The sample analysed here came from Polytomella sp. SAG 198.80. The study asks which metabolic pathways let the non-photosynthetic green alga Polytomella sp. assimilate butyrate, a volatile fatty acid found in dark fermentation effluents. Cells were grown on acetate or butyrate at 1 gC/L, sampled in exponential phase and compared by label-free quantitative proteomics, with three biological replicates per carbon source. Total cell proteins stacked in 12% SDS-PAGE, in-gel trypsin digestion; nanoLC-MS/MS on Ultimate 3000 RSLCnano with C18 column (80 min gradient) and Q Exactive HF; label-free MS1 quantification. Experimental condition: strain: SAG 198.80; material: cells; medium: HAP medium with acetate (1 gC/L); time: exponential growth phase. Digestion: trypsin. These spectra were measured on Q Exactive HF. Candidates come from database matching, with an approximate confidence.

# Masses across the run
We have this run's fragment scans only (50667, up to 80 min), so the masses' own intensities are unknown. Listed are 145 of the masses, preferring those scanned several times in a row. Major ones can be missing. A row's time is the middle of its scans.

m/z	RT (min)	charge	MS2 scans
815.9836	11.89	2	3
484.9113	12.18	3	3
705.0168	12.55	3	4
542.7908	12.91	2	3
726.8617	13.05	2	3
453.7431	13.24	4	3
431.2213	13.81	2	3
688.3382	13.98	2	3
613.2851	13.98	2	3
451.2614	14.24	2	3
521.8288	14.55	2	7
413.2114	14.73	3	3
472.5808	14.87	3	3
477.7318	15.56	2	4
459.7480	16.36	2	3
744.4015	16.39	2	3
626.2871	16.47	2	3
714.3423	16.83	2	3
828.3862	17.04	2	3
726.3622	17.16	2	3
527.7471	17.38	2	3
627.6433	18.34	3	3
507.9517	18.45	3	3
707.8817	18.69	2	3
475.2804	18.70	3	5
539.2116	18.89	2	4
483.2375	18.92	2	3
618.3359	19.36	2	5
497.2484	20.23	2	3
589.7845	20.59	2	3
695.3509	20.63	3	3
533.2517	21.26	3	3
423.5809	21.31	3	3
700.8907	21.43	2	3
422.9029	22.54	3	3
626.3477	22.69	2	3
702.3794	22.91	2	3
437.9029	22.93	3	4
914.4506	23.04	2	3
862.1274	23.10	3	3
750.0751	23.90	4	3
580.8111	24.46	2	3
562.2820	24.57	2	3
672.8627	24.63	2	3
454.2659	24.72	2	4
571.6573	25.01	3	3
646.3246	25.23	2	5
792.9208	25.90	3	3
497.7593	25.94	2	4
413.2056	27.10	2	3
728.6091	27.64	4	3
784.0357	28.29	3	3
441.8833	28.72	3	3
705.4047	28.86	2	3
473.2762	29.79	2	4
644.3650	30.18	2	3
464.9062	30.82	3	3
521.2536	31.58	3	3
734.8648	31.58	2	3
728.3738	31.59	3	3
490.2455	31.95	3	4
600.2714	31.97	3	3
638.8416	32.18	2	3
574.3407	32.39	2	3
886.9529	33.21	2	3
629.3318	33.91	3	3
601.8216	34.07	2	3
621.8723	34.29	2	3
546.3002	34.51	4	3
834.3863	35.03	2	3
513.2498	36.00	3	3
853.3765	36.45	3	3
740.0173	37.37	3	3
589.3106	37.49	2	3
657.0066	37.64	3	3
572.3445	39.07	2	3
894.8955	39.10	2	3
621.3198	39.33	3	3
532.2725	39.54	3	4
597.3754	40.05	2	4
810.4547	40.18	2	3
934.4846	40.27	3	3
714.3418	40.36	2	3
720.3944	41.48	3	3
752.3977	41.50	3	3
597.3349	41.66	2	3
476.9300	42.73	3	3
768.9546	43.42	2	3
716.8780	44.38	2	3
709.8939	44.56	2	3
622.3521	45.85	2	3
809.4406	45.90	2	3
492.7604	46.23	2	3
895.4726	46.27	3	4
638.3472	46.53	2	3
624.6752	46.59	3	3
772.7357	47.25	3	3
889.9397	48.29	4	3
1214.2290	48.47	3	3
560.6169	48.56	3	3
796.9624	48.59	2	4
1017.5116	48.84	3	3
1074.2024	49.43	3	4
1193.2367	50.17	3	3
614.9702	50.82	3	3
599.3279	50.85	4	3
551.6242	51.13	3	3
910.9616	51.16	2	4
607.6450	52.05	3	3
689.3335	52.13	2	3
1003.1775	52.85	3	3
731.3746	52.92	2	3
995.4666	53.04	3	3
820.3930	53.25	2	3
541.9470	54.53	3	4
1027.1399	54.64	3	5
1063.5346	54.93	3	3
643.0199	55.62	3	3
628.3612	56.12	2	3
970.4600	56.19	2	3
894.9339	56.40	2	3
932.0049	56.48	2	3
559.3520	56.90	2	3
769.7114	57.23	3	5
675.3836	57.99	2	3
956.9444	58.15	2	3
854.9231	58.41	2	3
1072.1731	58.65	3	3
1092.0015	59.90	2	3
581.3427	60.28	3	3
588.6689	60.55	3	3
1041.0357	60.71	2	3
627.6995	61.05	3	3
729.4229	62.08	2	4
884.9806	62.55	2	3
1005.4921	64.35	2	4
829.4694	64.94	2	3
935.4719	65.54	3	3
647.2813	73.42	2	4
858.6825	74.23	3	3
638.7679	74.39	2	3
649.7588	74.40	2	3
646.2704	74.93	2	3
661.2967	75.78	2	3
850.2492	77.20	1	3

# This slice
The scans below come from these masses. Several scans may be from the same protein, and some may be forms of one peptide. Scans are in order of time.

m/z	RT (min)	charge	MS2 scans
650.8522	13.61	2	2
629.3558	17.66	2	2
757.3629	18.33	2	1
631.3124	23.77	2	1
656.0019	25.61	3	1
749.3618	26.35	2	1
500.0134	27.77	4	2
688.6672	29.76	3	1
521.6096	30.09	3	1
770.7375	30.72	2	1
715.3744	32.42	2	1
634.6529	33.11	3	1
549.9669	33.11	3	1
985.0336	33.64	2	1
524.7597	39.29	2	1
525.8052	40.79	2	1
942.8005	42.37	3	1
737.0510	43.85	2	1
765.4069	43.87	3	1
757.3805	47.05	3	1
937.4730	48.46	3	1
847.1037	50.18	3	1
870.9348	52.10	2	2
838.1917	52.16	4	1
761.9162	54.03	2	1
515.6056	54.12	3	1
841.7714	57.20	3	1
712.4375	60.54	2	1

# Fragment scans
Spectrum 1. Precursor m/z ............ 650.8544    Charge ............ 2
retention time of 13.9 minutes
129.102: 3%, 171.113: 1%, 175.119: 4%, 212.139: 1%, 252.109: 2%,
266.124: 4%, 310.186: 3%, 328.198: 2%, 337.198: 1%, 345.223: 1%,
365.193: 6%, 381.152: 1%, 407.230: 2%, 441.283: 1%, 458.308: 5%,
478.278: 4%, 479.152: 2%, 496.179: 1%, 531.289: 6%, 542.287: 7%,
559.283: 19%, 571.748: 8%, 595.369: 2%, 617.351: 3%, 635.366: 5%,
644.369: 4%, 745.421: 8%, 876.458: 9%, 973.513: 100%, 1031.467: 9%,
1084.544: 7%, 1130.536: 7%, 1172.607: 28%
Top candidate: KAQPMTLGEAVR, 99%
Ions assigned:
- 175.119: y(1)
- 345.223: y(3)
- 531.289: y(5)
- 644.369: y(6)
- 745.421: y(7)
- 876.458: y(8)
- 973.513: y(9)
- 1172.607: y(11)
- 328.198: b(3)
- 1084.544: y(10)-NH3
- 542.287: y(10)-H2O++
- 310.186: b(3)-H2O
- 171.113: internal-LG

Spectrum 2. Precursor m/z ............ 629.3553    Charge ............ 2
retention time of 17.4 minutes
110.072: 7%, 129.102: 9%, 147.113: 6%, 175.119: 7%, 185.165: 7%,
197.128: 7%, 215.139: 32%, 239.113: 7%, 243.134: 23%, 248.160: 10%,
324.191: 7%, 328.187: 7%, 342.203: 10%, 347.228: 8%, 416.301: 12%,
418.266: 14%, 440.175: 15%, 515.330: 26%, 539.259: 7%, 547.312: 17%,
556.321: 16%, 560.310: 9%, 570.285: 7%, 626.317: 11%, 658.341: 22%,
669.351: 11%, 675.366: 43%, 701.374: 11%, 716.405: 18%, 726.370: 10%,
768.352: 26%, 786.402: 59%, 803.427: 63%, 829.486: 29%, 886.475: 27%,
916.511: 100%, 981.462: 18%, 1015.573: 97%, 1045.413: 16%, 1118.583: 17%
Top candidate: EIVLQQEAVTK, 99%
Ions assigned:
- 147.113: y(1)
- 248.160: y(2)
- 347.228: y(3)
- 418.266: y(4)
- 547.312: y(5)
- 675.366: y(6)
- 803.427: y(7)
- 916.511: y(8)
- 1015.573: y(9)
- 243.134: b(2)
- 342.203: b(3)
- 129.102: y(1)-H2O
- 658.341: y(6)-NH3
- 786.402: y(7)-NH3
- 556.321: y(10)-NH3++
- 324.191: b(3)-H2O
- 215.139: a(2)

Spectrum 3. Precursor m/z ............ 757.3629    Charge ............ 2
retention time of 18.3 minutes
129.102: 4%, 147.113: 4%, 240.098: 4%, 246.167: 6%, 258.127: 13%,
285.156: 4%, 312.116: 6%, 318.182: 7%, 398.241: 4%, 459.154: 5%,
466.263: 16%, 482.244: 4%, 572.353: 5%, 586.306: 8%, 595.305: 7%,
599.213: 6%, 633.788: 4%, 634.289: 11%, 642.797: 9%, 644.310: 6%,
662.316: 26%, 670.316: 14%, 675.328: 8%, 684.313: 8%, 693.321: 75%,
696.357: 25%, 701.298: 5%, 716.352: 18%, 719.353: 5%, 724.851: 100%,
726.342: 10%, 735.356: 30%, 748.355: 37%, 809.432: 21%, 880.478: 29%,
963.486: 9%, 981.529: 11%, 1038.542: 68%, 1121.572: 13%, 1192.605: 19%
Top candidate: QEAM(+15.99)GTALTEYGVK, 99%
Ions assigned:
- 147.113: y(1)
- 466.263: y(4)
- 595.305: y(5)
- 696.357: y(6)
- 809.432: y(7)
- 880.478: y(8)
- 981.529: y(9)
- 1038.542: y(10)
- 693.321: y(13)++
- 129.102: y(1)-H2O
- 1121.572: y(11)-CH4SO
- 240.098: b(2)-H2O
- 312.116: b(3)-NH3
- 459.154: b(4)-NH3
- 748.355: p-H2O++

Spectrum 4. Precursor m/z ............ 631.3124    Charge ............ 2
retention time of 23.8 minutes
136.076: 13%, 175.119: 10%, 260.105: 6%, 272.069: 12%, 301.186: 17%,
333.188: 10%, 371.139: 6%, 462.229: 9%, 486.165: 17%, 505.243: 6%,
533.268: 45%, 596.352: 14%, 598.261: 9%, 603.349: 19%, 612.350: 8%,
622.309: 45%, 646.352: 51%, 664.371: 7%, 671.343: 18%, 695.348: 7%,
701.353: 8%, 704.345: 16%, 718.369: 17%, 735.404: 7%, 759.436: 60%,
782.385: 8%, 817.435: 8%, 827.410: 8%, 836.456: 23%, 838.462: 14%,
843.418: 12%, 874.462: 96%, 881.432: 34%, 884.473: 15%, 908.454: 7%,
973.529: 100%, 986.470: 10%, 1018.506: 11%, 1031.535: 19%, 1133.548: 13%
Top candidate: QC(+57.02)VDLLAETGR, 99%
Ions assigned:
- 175.119: y(1)
- 333.188: y(3)
- 462.229: y(4)
- 533.268: y(5)
- 646.352: y(6)
- 759.436: y(7)
- 874.462: y(8)
- 973.529: y(9)
- 272.069: b(2)-NH3
- 371.139: b(3)-NH3
- 486.165: b(4)-NH3
- 598.261: b(5)-H2O
- 782.385: b(7)-H2O
- 622.309: p-H2O++
- 260.105: internal-C(+57.02)V

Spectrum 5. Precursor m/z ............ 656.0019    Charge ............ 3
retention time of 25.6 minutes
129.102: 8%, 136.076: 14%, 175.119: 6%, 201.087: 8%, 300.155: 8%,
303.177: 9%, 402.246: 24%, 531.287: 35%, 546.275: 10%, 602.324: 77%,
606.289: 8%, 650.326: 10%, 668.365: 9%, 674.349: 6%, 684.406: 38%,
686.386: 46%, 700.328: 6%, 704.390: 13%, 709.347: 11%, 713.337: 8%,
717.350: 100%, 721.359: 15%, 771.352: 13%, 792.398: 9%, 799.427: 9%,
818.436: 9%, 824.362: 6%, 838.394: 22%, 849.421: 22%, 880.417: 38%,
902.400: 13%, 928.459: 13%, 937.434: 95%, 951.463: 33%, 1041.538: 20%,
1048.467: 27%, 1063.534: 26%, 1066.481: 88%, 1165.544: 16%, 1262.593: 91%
Top candidate: EAVIKYPVEGYDAEVAGR, 99%
Ions assigned:
- 175.119: y(1)
- 303.177: y(3)
- 402.246: y(4)
- 531.287: y(5)
- 602.324: y(6)
- 717.350: y(7)
- 880.417: y(8)
- 937.434: y(9)
- 1066.481: y(10)
- 1165.544: y(11)
- 1262.593: y(12)
- 713.337: y(13)++
- 201.087: b(2)
- 300.155: b(3)
- 704.390: b(6)
- 700.328: y(7)-NH3
- 1048.467: y(10)-H2O
- 686.386: b(6)-H2O
- 709.347: b(13)-H2O++
- 650.326: p-NH3+++
- 136.076: imm Y

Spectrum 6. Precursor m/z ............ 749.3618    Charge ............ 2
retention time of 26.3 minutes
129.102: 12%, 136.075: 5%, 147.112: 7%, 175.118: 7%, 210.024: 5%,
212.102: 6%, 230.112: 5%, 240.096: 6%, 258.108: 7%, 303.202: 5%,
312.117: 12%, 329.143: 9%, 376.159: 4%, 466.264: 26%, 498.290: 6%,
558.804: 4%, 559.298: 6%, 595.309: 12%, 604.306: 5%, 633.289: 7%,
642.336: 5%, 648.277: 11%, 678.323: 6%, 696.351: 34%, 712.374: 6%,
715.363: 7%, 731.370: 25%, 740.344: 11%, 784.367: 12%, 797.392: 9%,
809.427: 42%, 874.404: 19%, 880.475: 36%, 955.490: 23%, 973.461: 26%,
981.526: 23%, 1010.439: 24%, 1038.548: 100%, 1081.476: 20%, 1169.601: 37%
Against scan 3, this peptide measures about 16.00 Da lighter. Recurring here: scan 3's y(1), y(4), y(5), y(6), y(7), y(8), y(9) and y(10).
Top candidate: QEAMGTALTEYGVK, 99%
Ions assigned:
- 147.112: y(1)
- 303.202: y(3)
- 466.264: y(4)
- 595.309: y(5)
- 696.351: y(6)
- 809.427: y(7)
- 880.475: y(8)
- 981.526: y(9)
- 1038.548: y(10)
- 1169.601: y(11)
- 258.108: b(2)
- 329.143: b(3)
- 129.102: y(1)-H2O
- 240.096: b(2)-H2O
- 312.117: b(3)-NH3
- 784.367: b(8)-H2O
- 230.112: a(2)
- 136.075: imm Y

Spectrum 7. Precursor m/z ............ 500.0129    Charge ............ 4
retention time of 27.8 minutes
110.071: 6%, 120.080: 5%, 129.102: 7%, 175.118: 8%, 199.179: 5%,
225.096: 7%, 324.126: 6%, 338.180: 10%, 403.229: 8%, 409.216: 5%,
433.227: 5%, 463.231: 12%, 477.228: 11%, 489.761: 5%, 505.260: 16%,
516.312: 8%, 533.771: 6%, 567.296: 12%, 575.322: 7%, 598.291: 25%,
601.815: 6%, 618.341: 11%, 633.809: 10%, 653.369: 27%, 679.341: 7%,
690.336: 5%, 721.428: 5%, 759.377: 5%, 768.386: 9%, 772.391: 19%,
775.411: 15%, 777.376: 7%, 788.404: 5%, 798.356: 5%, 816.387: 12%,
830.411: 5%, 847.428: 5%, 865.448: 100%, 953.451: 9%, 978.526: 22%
Top candidate: ADHLLEHHLEALLDDKK, 99%
Ions assigned:
- 505.260: y(4)
- 618.341: y(5)
- 324.126: b(3)
- 679.341: b(6)
- 816.387: b(7)
- 953.451: b(8)
- 477.228: b(8)++
- 533.771: b(9)++
- 598.291: b(10)++
- 633.809: b(11)++
- 129.102: y(1)-H2O
- 788.404: a(7)
- 110.071: imm H

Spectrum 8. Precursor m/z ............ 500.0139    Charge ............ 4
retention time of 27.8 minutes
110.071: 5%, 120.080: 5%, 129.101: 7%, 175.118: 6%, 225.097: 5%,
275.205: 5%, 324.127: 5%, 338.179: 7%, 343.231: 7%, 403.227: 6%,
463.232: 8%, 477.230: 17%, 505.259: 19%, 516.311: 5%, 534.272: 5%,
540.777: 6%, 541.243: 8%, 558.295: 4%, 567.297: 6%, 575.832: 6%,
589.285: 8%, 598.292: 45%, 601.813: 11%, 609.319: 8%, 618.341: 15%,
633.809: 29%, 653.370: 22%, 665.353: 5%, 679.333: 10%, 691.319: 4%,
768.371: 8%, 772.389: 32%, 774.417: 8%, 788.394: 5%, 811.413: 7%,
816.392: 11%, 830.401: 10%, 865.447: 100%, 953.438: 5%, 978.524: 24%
Same precursor as scan 7 and at about the same time. Recurring here: scan 7's b(3), b(6), b(7), b(8)++, b(10)++, b(11)++, y(4) and y(5).
Top candidate: ADHLLEHHLEALLDDKK, 99%
Ions assigned:
- 275.205: y(2)
- 505.259: y(4)
- 618.341: y(5)
- 324.127: b(3)
- 679.333: b(6)
- 816.392: b(7)
- 477.230: b(8)++
- 598.292: b(10)++
- 633.809: b(11)++
- 129.101: y(1)-H2O
- 589.285: b(10)-H2O++
- 788.394: a(7)
- 110.071: imm H

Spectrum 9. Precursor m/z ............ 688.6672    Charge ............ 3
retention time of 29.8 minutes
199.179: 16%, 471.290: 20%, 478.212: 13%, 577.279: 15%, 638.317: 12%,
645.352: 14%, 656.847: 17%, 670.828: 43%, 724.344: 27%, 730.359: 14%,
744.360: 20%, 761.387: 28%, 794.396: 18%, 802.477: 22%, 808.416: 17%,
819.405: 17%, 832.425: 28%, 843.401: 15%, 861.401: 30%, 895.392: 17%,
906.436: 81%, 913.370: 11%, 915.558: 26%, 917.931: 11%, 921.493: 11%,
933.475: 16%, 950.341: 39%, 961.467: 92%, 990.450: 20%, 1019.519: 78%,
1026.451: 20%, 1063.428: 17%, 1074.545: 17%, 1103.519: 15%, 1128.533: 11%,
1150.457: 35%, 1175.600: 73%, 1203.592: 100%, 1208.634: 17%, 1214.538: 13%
Top candidate: VREFTQAEIEHFVSEDK, 99%
Ions assigned:
- 478.212: y(4)
- 577.279: y(5)
- 724.344: y(6)
- 861.401: y(7)
- 990.450: y(8)
- 1103.519: y(9)
- 761.387: b(6)
- 832.425: b(7)
- 961.467: b(8)
- 1074.545: b(9)
- 1203.592: b(10)
- 670.828: b(11)++
- 744.360: b(12)++
- 843.401: y(7)-H2O
- 933.475: a(8)
- 1175.600: a(10)

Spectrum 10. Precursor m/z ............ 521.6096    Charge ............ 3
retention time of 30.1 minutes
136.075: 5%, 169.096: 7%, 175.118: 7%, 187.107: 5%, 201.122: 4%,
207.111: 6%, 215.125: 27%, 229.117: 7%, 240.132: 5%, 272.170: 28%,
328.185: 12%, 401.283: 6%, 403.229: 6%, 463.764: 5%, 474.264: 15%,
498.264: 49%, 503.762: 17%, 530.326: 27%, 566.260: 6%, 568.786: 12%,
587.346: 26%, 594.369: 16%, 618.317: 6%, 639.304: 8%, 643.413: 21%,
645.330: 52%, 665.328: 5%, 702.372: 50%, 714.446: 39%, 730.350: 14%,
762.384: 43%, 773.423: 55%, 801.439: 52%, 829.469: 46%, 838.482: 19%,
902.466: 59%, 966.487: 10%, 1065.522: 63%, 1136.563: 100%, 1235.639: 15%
Top candidate: VDLVAYEKFPEPR, 99%
Ions assigned:
- 175.118: y(1)
- 272.170: y(2)
- 498.264: y(4)
- 645.330: y(5)
- 773.423: y(6)
- 902.466: y(7)
- 1065.522: y(8)
- 1136.563: y(9)
- 568.786: y(9)++
- 1235.639: y(10)
- 618.317: y(10)++
- 328.185: b(3)
- 187.107: a(2)
- 201.122: internal-DL-CO
- 229.117: internal-DL
- 136.075: imm Y

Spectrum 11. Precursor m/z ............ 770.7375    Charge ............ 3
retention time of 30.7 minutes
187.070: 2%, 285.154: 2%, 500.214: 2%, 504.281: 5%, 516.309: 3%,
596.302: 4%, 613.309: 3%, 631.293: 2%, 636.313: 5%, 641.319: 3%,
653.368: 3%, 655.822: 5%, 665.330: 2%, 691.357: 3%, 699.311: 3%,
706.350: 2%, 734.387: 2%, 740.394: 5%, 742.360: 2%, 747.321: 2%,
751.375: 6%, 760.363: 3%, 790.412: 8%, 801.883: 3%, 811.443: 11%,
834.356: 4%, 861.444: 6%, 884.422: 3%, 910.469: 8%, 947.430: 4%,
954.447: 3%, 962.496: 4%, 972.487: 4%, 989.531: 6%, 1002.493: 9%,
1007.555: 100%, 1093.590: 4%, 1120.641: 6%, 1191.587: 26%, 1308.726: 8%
Top candidate: GEVGQALSLM(+15.99)STIPVASHGQLAK, 90%
Ions assigned:
- 516.309: y(5)
- 653.368: y(6)
- 740.394: y(7)
- 811.443: y(8)
- 1007.555: y(10)
- 504.281: y(10)++
- 1120.641: y(11)
- 1308.726: y(13)
- 187.070: b(2)
- 742.360: b(8)
- 1002.493: b(10)
- 989.531: y(10)-H2O
- 285.154: internal-VGQ

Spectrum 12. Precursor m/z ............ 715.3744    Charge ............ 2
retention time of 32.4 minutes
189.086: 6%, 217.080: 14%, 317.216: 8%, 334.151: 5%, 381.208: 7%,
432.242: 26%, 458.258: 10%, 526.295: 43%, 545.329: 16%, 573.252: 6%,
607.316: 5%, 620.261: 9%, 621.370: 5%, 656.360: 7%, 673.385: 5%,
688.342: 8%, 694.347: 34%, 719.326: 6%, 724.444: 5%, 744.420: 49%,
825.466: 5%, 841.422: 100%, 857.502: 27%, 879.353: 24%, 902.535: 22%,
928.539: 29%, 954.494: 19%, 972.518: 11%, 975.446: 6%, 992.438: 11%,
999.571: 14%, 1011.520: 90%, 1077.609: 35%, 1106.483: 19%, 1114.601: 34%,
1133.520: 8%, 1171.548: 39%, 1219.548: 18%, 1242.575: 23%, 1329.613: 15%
Top candidate: SEVDAAIAQLN(+0.98)GLK, 99%
Ions assigned:
- 317.216: y(3)
- 432.242: y(4)
- 545.329: y(5)
- 673.385: y(6)
- 744.420: y(7)
- 857.502: y(8)
- 928.539: y(9)
- 999.571: y(10)
- 1114.601: y(11)
- 217.080: b(2)
- 573.252: b(6)
- 656.360: y(6)-NH3
- 189.086: a(2)

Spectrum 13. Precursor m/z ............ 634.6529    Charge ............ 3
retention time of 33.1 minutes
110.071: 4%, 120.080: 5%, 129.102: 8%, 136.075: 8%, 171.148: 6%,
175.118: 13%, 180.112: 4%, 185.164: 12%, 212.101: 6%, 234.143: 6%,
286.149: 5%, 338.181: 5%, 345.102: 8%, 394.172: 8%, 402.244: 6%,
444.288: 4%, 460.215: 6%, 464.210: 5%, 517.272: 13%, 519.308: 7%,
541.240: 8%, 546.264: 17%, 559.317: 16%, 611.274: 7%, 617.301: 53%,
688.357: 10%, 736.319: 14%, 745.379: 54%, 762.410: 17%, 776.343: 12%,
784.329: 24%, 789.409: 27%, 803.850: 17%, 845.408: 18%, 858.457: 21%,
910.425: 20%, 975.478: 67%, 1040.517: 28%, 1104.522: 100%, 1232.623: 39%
Top candidate: LVNDDLKEWTEGEVVR, 99%
Ions assigned:
- 175.118: y(1)
- 559.317: y(5)
- 688.357: y(6)
- 789.409: y(7)
- 975.478: y(8)
- 1104.522: y(9)
- 1232.623: y(10)
- 845.408: y(14)++
- 185.164: a(2)
- 345.102: internal-NDD

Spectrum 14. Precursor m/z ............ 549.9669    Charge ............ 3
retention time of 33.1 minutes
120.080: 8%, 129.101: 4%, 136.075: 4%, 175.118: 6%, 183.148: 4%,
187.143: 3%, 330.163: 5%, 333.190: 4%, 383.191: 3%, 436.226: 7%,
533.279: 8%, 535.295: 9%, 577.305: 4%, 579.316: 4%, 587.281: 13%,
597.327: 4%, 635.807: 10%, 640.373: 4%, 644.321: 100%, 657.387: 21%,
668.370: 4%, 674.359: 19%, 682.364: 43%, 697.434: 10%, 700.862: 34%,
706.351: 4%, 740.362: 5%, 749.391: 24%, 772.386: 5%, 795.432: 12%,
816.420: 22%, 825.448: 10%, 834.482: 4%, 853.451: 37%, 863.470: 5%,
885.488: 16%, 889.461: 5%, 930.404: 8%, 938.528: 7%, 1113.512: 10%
Top candidate: LRPETAQGIFVNFR, 99%
Ions assigned:
- 175.118: y(1)
- 436.226: y(3)
- 535.295: y(4)
- 682.364: y(5)
- 795.432: y(6)
- 597.327: b(5)
- 668.370: b(6)
- 853.451: b(8)
- 579.316: b(5)-H2O
- 640.373: a(6)
- 825.448: a(8)
- 120.080: imm F

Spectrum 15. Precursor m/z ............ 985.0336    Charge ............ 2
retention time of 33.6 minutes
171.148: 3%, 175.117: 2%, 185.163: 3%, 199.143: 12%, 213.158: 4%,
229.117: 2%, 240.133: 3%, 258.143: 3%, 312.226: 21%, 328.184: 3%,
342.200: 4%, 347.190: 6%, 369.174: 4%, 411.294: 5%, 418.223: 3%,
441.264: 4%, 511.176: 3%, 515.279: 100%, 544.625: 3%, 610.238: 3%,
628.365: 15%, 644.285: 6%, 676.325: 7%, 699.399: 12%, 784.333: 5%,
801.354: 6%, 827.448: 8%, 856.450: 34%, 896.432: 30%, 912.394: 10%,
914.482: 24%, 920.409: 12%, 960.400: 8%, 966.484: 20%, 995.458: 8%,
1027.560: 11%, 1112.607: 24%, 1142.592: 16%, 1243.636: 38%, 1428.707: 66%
Top candidate: VVLVEGQTDLSQALPAAEK with an M+1 precursor, 99%
Ions assigned:
- 347.190: y(3)
- 418.223: y(4)
- 515.279: y(5)
- 628.365: y(6)
- 699.399: y(7)
- 827.448: y(8)
- 914.482: y(9)
- 1027.560: y(10)
- 1142.592: y(11)
- 1243.636: y(12)
- 1428.707: y(14)
- 199.143: b(2)
- 312.226: b(3)
- 411.294: b(4)
- 258.143: y(2)-H2O
- 171.148: a(2)
- 185.163: internal-VL-CO
- 213.158: internal-VL
- 229.117: internal-VE
- 240.133: internal-PAA
- 342.200: internal-LVE
- 369.174: internal-PAAE
- 441.264: internal-VLVE

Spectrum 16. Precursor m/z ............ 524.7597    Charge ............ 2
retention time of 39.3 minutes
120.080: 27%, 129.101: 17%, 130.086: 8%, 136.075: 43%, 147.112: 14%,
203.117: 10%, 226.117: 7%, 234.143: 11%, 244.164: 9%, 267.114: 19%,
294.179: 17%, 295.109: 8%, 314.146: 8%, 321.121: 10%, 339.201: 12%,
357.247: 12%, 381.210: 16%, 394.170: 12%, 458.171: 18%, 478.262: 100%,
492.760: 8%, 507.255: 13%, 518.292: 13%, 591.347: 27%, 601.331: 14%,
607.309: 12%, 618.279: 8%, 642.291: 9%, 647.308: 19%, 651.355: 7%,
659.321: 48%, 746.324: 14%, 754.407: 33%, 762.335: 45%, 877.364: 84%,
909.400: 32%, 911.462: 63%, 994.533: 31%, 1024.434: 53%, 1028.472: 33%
Top candidate: M(+15.99)FYLPSFK, 99%
Ions assigned:
- 147.112: y(1)
- 294.179: y(2)
- 381.210: y(3)
- 478.262: y(4)
- 591.347: y(5)
- 754.407: y(6)
- 295.109: b(2)
- 458.171: b(3)
- 129.101: y(1)-H2O
- 130.086: y(1)-NH3
- 394.170: b(3)-CH4SO
- 507.255: b(4)-CH4SO
- 267.114: a(2)
- 492.760: p-CH4SO++
- 120.080: imm F
- 136.075: imm Y

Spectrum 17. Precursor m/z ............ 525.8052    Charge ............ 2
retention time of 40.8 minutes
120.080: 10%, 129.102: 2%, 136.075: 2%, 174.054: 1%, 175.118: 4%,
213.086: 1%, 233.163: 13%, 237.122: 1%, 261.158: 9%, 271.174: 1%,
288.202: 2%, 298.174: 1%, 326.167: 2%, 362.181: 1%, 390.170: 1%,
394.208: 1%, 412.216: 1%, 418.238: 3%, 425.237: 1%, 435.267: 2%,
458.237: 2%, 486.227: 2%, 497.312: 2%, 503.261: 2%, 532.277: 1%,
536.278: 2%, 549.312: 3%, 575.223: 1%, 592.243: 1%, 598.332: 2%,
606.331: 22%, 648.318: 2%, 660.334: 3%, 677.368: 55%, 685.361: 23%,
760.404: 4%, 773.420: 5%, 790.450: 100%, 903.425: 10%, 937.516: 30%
Top candidate: IFLAGNFIR, 99%
Ions assigned:
- 175.118: y(1)
- 288.202: y(2)
- 435.267: y(3)
- 549.312: y(4)
- 606.331: y(5)
- 677.368: y(6)
- 790.450: y(7)
- 937.516: y(8)
- 261.158: b(2)
- 271.174: y(2)-NH3
- 418.238: y(3)-NH3
- 773.420: y(7)-NH3
- 598.332: b(6)-H2O
- 233.163: a(2)
- 120.080: imm F

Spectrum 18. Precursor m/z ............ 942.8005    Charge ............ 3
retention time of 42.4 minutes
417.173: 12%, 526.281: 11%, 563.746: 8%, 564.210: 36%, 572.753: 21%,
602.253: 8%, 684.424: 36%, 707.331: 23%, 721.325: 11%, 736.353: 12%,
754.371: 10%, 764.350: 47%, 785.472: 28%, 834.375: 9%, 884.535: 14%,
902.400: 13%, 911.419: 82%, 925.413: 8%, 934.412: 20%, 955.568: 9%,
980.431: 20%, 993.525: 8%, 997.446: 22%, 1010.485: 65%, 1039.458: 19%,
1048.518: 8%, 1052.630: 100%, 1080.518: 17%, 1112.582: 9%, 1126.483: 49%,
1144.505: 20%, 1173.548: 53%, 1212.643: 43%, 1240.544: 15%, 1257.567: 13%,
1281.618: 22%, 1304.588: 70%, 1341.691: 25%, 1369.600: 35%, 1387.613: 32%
Top candidate: QHFVLEENM(+15.99)LEVEC(+57.02)PAVTPEVVLK, 90%
Ions assigned:
- 684.424: y(6)
- 785.472: y(7)
- 884.535: y(8)
- 955.568: y(9)
- 1052.630: y(10)
- 1212.643: y(11)
- 1341.691: y(12)
- 754.371: b(6)
- 997.446: b(8)
- 1144.505: b(9)
- 572.753: b(9)++
- 1257.567: b(10)
- 980.431: b(8)-NH3
- 1126.483: b(9)-H2O
- 563.746: b(9)-H2O++
- 1240.544: b(10)-NH3
- 1369.600: b(11)-NH3

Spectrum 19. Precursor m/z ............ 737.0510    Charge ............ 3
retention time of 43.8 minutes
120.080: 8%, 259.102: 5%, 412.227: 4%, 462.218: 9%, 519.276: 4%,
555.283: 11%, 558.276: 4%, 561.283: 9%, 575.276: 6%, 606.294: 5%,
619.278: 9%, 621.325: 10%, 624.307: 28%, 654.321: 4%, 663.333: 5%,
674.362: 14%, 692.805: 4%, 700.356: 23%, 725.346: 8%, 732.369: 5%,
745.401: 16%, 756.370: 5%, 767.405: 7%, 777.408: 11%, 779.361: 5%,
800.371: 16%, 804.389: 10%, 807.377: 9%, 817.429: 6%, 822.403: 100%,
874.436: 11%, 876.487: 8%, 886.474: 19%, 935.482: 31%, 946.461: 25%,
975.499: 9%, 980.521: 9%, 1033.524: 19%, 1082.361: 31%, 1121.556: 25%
Top candidate: GSNVYVVTGPLWLPTPDAHGK with an M+1 precursor, 90%
Ions assigned:
- 412.227: y(4)
- 624.307: y(6)
- 725.346: y(7)
- 822.403: y(8)
- 935.482: y(9)
- 1121.556: y(10)
- 561.283: y(10)++
- 745.401: y(14)++
- 259.102: b(3)
- 606.294: y(6)-H2O
- 804.389: y(8)-H2O
- 619.278: internal-PTPDAH

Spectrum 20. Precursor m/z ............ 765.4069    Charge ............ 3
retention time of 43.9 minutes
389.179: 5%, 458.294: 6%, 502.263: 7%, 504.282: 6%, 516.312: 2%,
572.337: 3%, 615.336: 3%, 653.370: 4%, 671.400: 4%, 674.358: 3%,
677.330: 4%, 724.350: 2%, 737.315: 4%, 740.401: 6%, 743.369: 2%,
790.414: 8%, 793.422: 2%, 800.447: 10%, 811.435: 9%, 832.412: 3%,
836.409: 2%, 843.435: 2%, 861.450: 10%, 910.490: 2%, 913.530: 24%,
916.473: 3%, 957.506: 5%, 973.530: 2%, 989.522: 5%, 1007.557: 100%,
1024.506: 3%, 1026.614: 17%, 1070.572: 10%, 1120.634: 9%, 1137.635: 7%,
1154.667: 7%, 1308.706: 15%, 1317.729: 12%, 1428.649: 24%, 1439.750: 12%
Compared with scan 11, this peptide measures about 15.99 Da lighter. The peaks in common include scan 11's y(5), y(6), y(7), y(8), y(10), y(10)++, y(11) and y(13).
Top candidate: GEVGQALSLMSTIPVASHGQLAK, 90%
Ions assigned:
- 516.312: y(5)
- 653.370: y(6)
- 740.401: y(7)
- 811.435: y(8)
- 1007.557: y(10)
- 504.282: y(10)++
- 1120.634: y(11)
- 1308.706: y(13)
- 1439.750: y(14)
- 793.422: y(8)-H2O
- 724.350: b(8)-H2O

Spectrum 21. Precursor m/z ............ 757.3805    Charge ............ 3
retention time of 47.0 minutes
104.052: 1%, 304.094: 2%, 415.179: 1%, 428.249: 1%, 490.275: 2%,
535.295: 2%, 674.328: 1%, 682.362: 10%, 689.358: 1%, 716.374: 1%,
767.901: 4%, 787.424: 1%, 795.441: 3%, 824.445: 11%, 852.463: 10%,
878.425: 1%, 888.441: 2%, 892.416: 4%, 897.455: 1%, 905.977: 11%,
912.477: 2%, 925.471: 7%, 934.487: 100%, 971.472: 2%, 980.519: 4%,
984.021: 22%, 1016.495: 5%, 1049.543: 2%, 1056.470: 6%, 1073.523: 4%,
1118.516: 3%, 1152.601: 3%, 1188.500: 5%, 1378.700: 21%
Relative to scan 14, this peptide measures about 622.24 Da heavier. Recurring here: that scan's y(4), y(5) and y(6).
Top candidate: GDMVGYLRPETAQGIFVNFR, 99%
Ions assigned:
- 535.295: y(4)
- 682.362: y(5)
- 795.441: y(6)
- 852.463: y(7)
- 980.519: y(8)
- 1152.601: y(10)
- 1378.700: y(12)
- 767.901: y(13)++
- 824.445: y(14)++
- 905.977: y(15)++
- 934.487: y(16)++
- 984.021: y(17)++
- 1049.543: y(18)++
- 304.094: b(3)
- 892.416: b(8)
- 1118.516: b(10)
- 897.455: y(15)-NH3++
- 925.471: y(16)-H2O++
- 971.472: b(9)-H2O
- 490.275: internal-GYLR
- 104.052: imm M

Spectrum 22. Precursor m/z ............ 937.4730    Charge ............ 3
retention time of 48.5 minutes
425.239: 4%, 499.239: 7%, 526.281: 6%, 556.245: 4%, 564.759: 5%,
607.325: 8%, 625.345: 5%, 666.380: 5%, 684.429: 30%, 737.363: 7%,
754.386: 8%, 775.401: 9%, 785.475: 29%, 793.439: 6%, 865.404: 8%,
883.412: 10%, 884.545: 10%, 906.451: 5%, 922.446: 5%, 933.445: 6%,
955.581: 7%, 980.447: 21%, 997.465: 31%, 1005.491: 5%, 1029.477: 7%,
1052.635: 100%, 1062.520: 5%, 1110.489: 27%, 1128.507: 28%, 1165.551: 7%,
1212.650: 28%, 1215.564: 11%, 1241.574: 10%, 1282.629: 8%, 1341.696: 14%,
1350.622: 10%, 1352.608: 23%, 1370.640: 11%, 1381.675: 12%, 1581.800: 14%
Compared with scan 18, the neutral mass is about 15.98 Da lighter. The peaks in common include that scan's b(8), y(6), y(7), y(8), y(9), y(10), y(11) and y(12). Moved by the same mass, divided by the ion's charge: scan 18's b(9) to 1128.507, b(9)++ to 564.759.
Top candidate: QHFVLEENMLEVEC(+57.02)PAVTPEVVLK, 99%
Ions assigned:
- 684.429: y(6)
- 785.475: y(7)
- 884.545: y(8)
- 955.581: y(9)
- 1052.635: y(10)
- 1212.650: y(11)
- 1341.696: y(12)
- 625.345: b(5)
- 754.386: b(6)
- 997.465: b(8)
- 499.239: b(8)++
- 1128.507: b(9)
- 564.759: b(9)++
- 1370.640: b(11)
- 607.325: b(5)-H2O
- 737.363: b(6)-NH3
- 980.447: b(8)-NH3
- 1110.489: b(9)-H2O
- 556.245: b(9)-NH3++
- 425.239: internal-PEVV

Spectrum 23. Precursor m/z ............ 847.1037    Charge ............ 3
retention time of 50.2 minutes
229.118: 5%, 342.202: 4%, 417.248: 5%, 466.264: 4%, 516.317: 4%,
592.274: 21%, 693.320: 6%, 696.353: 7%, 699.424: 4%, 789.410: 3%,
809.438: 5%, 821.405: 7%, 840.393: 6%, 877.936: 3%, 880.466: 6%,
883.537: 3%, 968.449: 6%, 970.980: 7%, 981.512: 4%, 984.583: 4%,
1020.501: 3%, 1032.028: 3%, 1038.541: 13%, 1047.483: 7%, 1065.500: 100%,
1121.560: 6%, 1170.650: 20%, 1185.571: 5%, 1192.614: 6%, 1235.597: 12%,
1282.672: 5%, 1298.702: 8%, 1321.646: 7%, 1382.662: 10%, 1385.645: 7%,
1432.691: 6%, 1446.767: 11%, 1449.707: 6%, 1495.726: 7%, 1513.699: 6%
Relative to scan 3, the neutral mass is about 1025.58 Da heavier. Shared peaks include scan 3's y(4), y(6), y(7), y(8), y(9), y(10) and y(13)++.
Top candidate: DLLASVGELKQEAM(+15.99)GTALTEYGVK, 99%
Ions assigned:
- 466.264: y(4)
- 696.353: y(6)
- 809.438: y(7)
- 880.466: y(8)
- 981.512: y(9)
- 1038.541: y(10)
- 1185.571: y(11)
- 1385.645: y(13)
- 693.320: y(13)++
- 1513.699: y(14)
- 821.405: y(15)++
- 877.936: y(16)++
- 970.980: y(18)++
- 1020.501: y(19)++
- 229.118: b(2)
- 342.202: b(3)
- 1192.614: y(12)-CH4SO
- 1321.646: y(13)-CH4SO
- 1449.707: y(14)-CH4SO
- 1495.726: y(14)-H2O
- 789.410: y(15)-CH4SO++

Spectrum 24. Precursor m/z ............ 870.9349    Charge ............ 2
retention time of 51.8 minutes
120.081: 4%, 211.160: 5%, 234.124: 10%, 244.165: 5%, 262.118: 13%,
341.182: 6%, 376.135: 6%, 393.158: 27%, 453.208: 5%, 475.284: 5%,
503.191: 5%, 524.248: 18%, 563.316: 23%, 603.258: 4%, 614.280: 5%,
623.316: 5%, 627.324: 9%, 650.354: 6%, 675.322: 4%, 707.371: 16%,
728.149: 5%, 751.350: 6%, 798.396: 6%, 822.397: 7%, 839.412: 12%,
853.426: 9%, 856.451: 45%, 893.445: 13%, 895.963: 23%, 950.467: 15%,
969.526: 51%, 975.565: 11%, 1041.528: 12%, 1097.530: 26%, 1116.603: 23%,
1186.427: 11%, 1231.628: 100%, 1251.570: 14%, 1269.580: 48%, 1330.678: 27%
Top candidate: SGLTLGDFGWGSPTFAK, 90%
Ions assigned:
- 563.316: y(5)
- 650.354: y(6)
- 707.371: y(7)
- 893.445: y(8)
- 950.467: y(9)
- 1097.530: y(10)
- 1269.580: y(12)
- 1251.570: y(12)-H2O
- 341.182: b(4)-H2O
- 120.081: imm F

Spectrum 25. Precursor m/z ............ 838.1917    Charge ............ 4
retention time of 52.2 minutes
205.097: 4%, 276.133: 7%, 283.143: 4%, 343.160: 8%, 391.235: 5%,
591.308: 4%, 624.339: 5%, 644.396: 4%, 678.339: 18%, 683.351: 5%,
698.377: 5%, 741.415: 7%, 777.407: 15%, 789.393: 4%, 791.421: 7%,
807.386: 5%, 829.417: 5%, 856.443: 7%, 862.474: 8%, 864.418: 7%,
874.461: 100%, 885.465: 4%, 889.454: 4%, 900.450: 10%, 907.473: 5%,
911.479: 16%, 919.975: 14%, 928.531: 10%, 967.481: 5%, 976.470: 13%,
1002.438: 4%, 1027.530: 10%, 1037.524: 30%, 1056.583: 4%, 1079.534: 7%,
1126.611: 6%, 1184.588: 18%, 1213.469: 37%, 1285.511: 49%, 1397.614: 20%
Top candidate: DVQLPFPGHGHVILASTSPVLFYPVSSTEVR, 90%
Ions assigned:
- 591.308: y(5)
- 678.339: y(6)
- 777.407: y(7)
- 874.461: y(8)
- 1037.524: y(9)
- 1184.588: y(10)
- 343.160: b(3)
- 791.421: b(15)++
- 885.465: b(17)++
- 856.443: y(8)-H2O
- 919.975: b(18)-H2O++

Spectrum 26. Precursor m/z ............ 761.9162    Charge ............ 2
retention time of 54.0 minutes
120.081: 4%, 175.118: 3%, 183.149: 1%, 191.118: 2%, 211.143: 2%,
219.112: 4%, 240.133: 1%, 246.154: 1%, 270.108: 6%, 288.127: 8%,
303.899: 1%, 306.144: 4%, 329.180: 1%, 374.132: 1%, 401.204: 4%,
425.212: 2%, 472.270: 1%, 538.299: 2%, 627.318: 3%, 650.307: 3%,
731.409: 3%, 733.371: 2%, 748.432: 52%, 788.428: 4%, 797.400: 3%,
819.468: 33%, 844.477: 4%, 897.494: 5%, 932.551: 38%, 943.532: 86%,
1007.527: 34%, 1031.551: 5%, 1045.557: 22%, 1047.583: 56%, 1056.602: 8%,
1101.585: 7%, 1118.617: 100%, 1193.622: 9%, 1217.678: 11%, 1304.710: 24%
Top candidate: FASVADLAPLLYSR, 99%
Ions assigned:
- 175.118: y(1)
- 425.212: y(3)
- 538.299: y(4)
- 748.432: y(6)
- 819.468: y(7)
- 932.551: y(8)
- 1047.583: y(9)
- 1118.617: y(10)
- 1217.678: y(11)
- 1304.710: y(12)
- 219.112: b(2)
- 306.144: b(3)
- 731.409: y(6)-NH3
- 1101.585: y(10)-NH3
- 191.118: a(2)
- 183.149: internal-PL-CO
- 211.143: internal-PL
- 329.180: internal-ASVA
- 120.081: imm F

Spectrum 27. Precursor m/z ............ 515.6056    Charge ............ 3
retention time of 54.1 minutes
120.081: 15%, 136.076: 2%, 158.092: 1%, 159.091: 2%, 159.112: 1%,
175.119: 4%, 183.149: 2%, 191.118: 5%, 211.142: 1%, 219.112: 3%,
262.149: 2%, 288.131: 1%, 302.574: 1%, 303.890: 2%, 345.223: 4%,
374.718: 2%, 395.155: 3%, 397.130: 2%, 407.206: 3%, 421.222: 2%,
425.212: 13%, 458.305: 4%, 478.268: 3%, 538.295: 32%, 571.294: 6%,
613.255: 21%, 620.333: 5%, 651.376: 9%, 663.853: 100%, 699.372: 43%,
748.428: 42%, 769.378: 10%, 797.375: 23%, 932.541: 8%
Relative to scan 26, this peptide measures about 21.98 Da heavier. The peaks in common include scan 26's b(2), y(1), y(3), y(4), y(6) and y(8).
Top candidate: FASVADLAPLLYSR + a sodium ion in place of a proton (+21.982 Da) (site open), 90%
Ions assigned:
- 175.119: y(1)
- 262.149: y(2)
- 425.212: y(3)
- 538.295: y(4)
- 651.376: y(5)
- 748.428: y(6)
- 374.718: y(6)++
- 932.541: y(8)
- 620.333: y(11)++
- 663.853: y(12)++
- 699.372: y(13)++
- 219.112: b(2)
- 613.255: b(6)
- 797.375: b(8)
- 158.092: y(1)-NH3
- 407.206: y(3)-H2O
- 288.131: b(3)-H2O
- 191.118: a(2)
- 769.378: a(8)
- 183.149: internal-PL-CO
- 211.142: internal-PL
- 120.081: imm F
- 136.076: imm Y

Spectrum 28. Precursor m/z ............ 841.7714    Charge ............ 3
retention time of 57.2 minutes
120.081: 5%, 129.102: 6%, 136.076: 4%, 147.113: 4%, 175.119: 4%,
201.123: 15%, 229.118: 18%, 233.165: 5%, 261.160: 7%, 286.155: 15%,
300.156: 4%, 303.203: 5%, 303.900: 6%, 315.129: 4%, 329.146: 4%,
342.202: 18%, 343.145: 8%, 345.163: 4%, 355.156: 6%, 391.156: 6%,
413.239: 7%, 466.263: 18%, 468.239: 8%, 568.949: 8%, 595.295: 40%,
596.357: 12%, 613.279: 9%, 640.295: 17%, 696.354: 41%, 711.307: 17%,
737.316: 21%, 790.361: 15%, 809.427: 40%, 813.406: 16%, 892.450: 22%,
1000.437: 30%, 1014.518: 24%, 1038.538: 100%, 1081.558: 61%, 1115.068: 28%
Relative to scan 23, this peptide measures about 16.00 Da lighter. The peaks in common include scan 23's b(2), b(3), y(4), y(6), y(7) and y(10). Moved by the same mass, divided by the ion's charge: that scan's y(15)++ to 813.406.
Top candidate: DLLASVGELKQEAMGTALTEYGVK, 90%
Ions assigned:
- 147.113: y(1)
- 303.203: y(3)
- 466.263: y(4)
- 696.354: y(6)
- 809.427: y(7)
- 1038.538: y(10)
- 813.406: y(15)++
- 229.118: b(2)
- 342.202: b(3)
- 413.239: b(4)
- 129.102: y(1)-H2O
- 201.123: a(2)
- 300.156: internal-GEL
- 329.146: internal-QEA
- 136.076: imm Y

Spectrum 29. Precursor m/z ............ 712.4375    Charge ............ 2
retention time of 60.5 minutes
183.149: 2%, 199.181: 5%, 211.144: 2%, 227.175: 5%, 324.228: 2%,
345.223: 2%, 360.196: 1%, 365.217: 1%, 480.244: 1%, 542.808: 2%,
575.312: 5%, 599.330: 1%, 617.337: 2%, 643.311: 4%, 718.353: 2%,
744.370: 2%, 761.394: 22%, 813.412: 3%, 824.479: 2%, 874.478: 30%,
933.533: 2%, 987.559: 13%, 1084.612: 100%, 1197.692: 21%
Top candidate: IILPIIWTEGIR, 99%
Ions assigned:
- 345.223: y(3)
- 575.312: y(5)
- 761.394: y(6)
- 874.478: y(7)
- 987.559: y(8)
- 1084.612: y(9)
- 542.808: y(9)++
- 1197.692: y(10)
- 227.175: b(2)
- 744.370: y(6)-NH3
- 199.181: a(2)
- 183.149: internal-LP-CO
- 211.144: internal-LP
- 324.228: internal-ILP

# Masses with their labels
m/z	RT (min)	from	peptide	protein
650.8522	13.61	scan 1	KAQPMTLGEAVR	glycine--tRNA ligase (A0A7S0YAM2)
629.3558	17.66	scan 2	EIVLQQEAVTK	glycine--tRNA ligase (A0A7S0YAM2)
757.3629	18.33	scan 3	QEAM(+15.99)GTALTEYGVK	glycine--tRNA ligase (A0A7S0YAM2)
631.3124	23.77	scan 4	QC(+57.02)VDLLAETGR	RNA polymerase II-associated protein 3 (A0A7S0VJ50)
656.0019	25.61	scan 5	EAVIKYPVEGYDAEVAGR	Squalene monooxygenase (A0A7S0YK51)
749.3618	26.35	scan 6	QEAMGTALTEYGVK	glycine--tRNA ligase (A0A7S0YAM2)
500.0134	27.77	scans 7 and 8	ADHLLEHHLEALLDDKK	glycine--tRNA ligase (A0A7S0YAM2)
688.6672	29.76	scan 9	VREFTQAEIEHFVSEDK	glycine--tRNA ligase (A0A7S0YAM2)
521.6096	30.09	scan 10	VDLVAYEKFPEPR	glycine--tRNA ligase (A0A7S0YAM2)
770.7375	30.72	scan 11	GEVGQALSLM(+15.99)STIPVASHGQLAK	RNA polymerase II-associated protein 3 (A0A7S0VJ50)
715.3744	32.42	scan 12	SEVDAAIAQLN(+0.98)GLK	glycine--tRNA ligase (A0A7S0YAM2)
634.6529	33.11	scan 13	LVNDDLKEWTEGEVVR	Squalene monooxygenase (A0A7S0YK51)
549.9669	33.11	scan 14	LRPETAQGIFVNFR	glycine--tRNA ligase (A0A7S0YAM2)
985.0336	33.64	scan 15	VVLVEGQTDLSQALPAAEK with an M+1 precursor	Endonuclease (A0A7S0V101)
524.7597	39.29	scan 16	M(+15.99)FYLPSFK	glycine--tRNA ligase (A0A7S0YAM2)
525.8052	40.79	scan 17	IFLAGNFIR	RNA polymerase II-associated protein 3 (A0A7S0VJ50)
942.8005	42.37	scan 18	QHFVLEENM(+15.99)LEVEC(+57.02)PAVTPEVVLK	glycine--tRNA ligase (A0A7S0YAM2)
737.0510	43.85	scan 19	GSNVYVVTGPLWLPTPDAHGK with an M+1 precursor	Endonuclease (A0A7S0V101)
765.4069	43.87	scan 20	GEVGQALSLMSTIPVASHGQLAK	RNA polymerase II-associated protein 3 (A0A7S0VJ50)
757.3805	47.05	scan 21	GDMVGYLRPETAQGIFVNFR	glycine--tRNA ligase (A0A7S0YAM2)
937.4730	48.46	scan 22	QHFVLEENMLEVEC(+57.02)PAVTPEVVLK	glycine--tRNA ligase (A0A7S0YAM2)
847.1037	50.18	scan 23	DLLASVGELKQEAM(+15.99)GTALTEYGVK	glycine--tRNA ligase (A0A7S0YAM2)
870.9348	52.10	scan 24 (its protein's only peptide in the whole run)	SGLTLGDFGWGSPTFAK	Nucleotide-diphospho-sugar transferase domain-containing protein (A0A7S0V3L4) (rests on one peptide)
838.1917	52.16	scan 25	DVQLPFPGHGHVILASTSPVLFYPVSSTEVR	Squalene monooxygenase (A0A7S0YK51)
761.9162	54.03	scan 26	FASVADLAPLLYSR	glycine--tRNA ligase (A0A7S0YAM2)
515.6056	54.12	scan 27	FASVADLAPLLYSR plus a sodium ion in place of a proton (+21.982 Da), site not determined	glycine--tRNA ligase (A0A7S0YAM2)
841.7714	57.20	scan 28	DLLASVGELKQEAMGTALTEYGVK	glycine--tRNA ligase (A0A7S0YAM2)
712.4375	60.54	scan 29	IILPIIWTEGIR	Squalene monooxygenase (A0A7S0YK51)

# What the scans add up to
- Scans 1, 2, 3, 6, 7, 8, 9, 10, 12, 14, 16, 18, 21, 22, 23, 26, 27 and 28: 13 peptides of glycine--tRNA ligase (PPAR00522_LOCUS5943, A0A7S0YAM2, Polytomella parva). These scans cover residues 8-18, 38-51, 88-95, 123-146, 170-186, 199-222, 248-267, 301-317, 322-335, 344-355 and 436-448 of its 505 residues.
- Scans 4, 11, 17 and 20: 3 peptides of RNA polymerase II-associated protein 3 (PPAR00522_LOCUS19014, A0A7S0VJ50, Polytomella parva). These scans cover residues 102-124, 241-251 and 449-457 of its 912 residues.
- Scans 5, 13, 25 and 29: 4 peptides of Squalene monooxygenase (PPAR00522_LOCUS14785, A0A7S0YK51, Polytomella parva). These scans cover residues 112-129, 160-175, 226-256 and 474-485 of its 515 residues.
- Scans 15 and 19: 2 peptides of Endonuclease (PPAR00522_LOCUS13014, A0A7S0V101, Polytomella parva). These scans cover residues 169-189 and 213-231 of its 465 residues.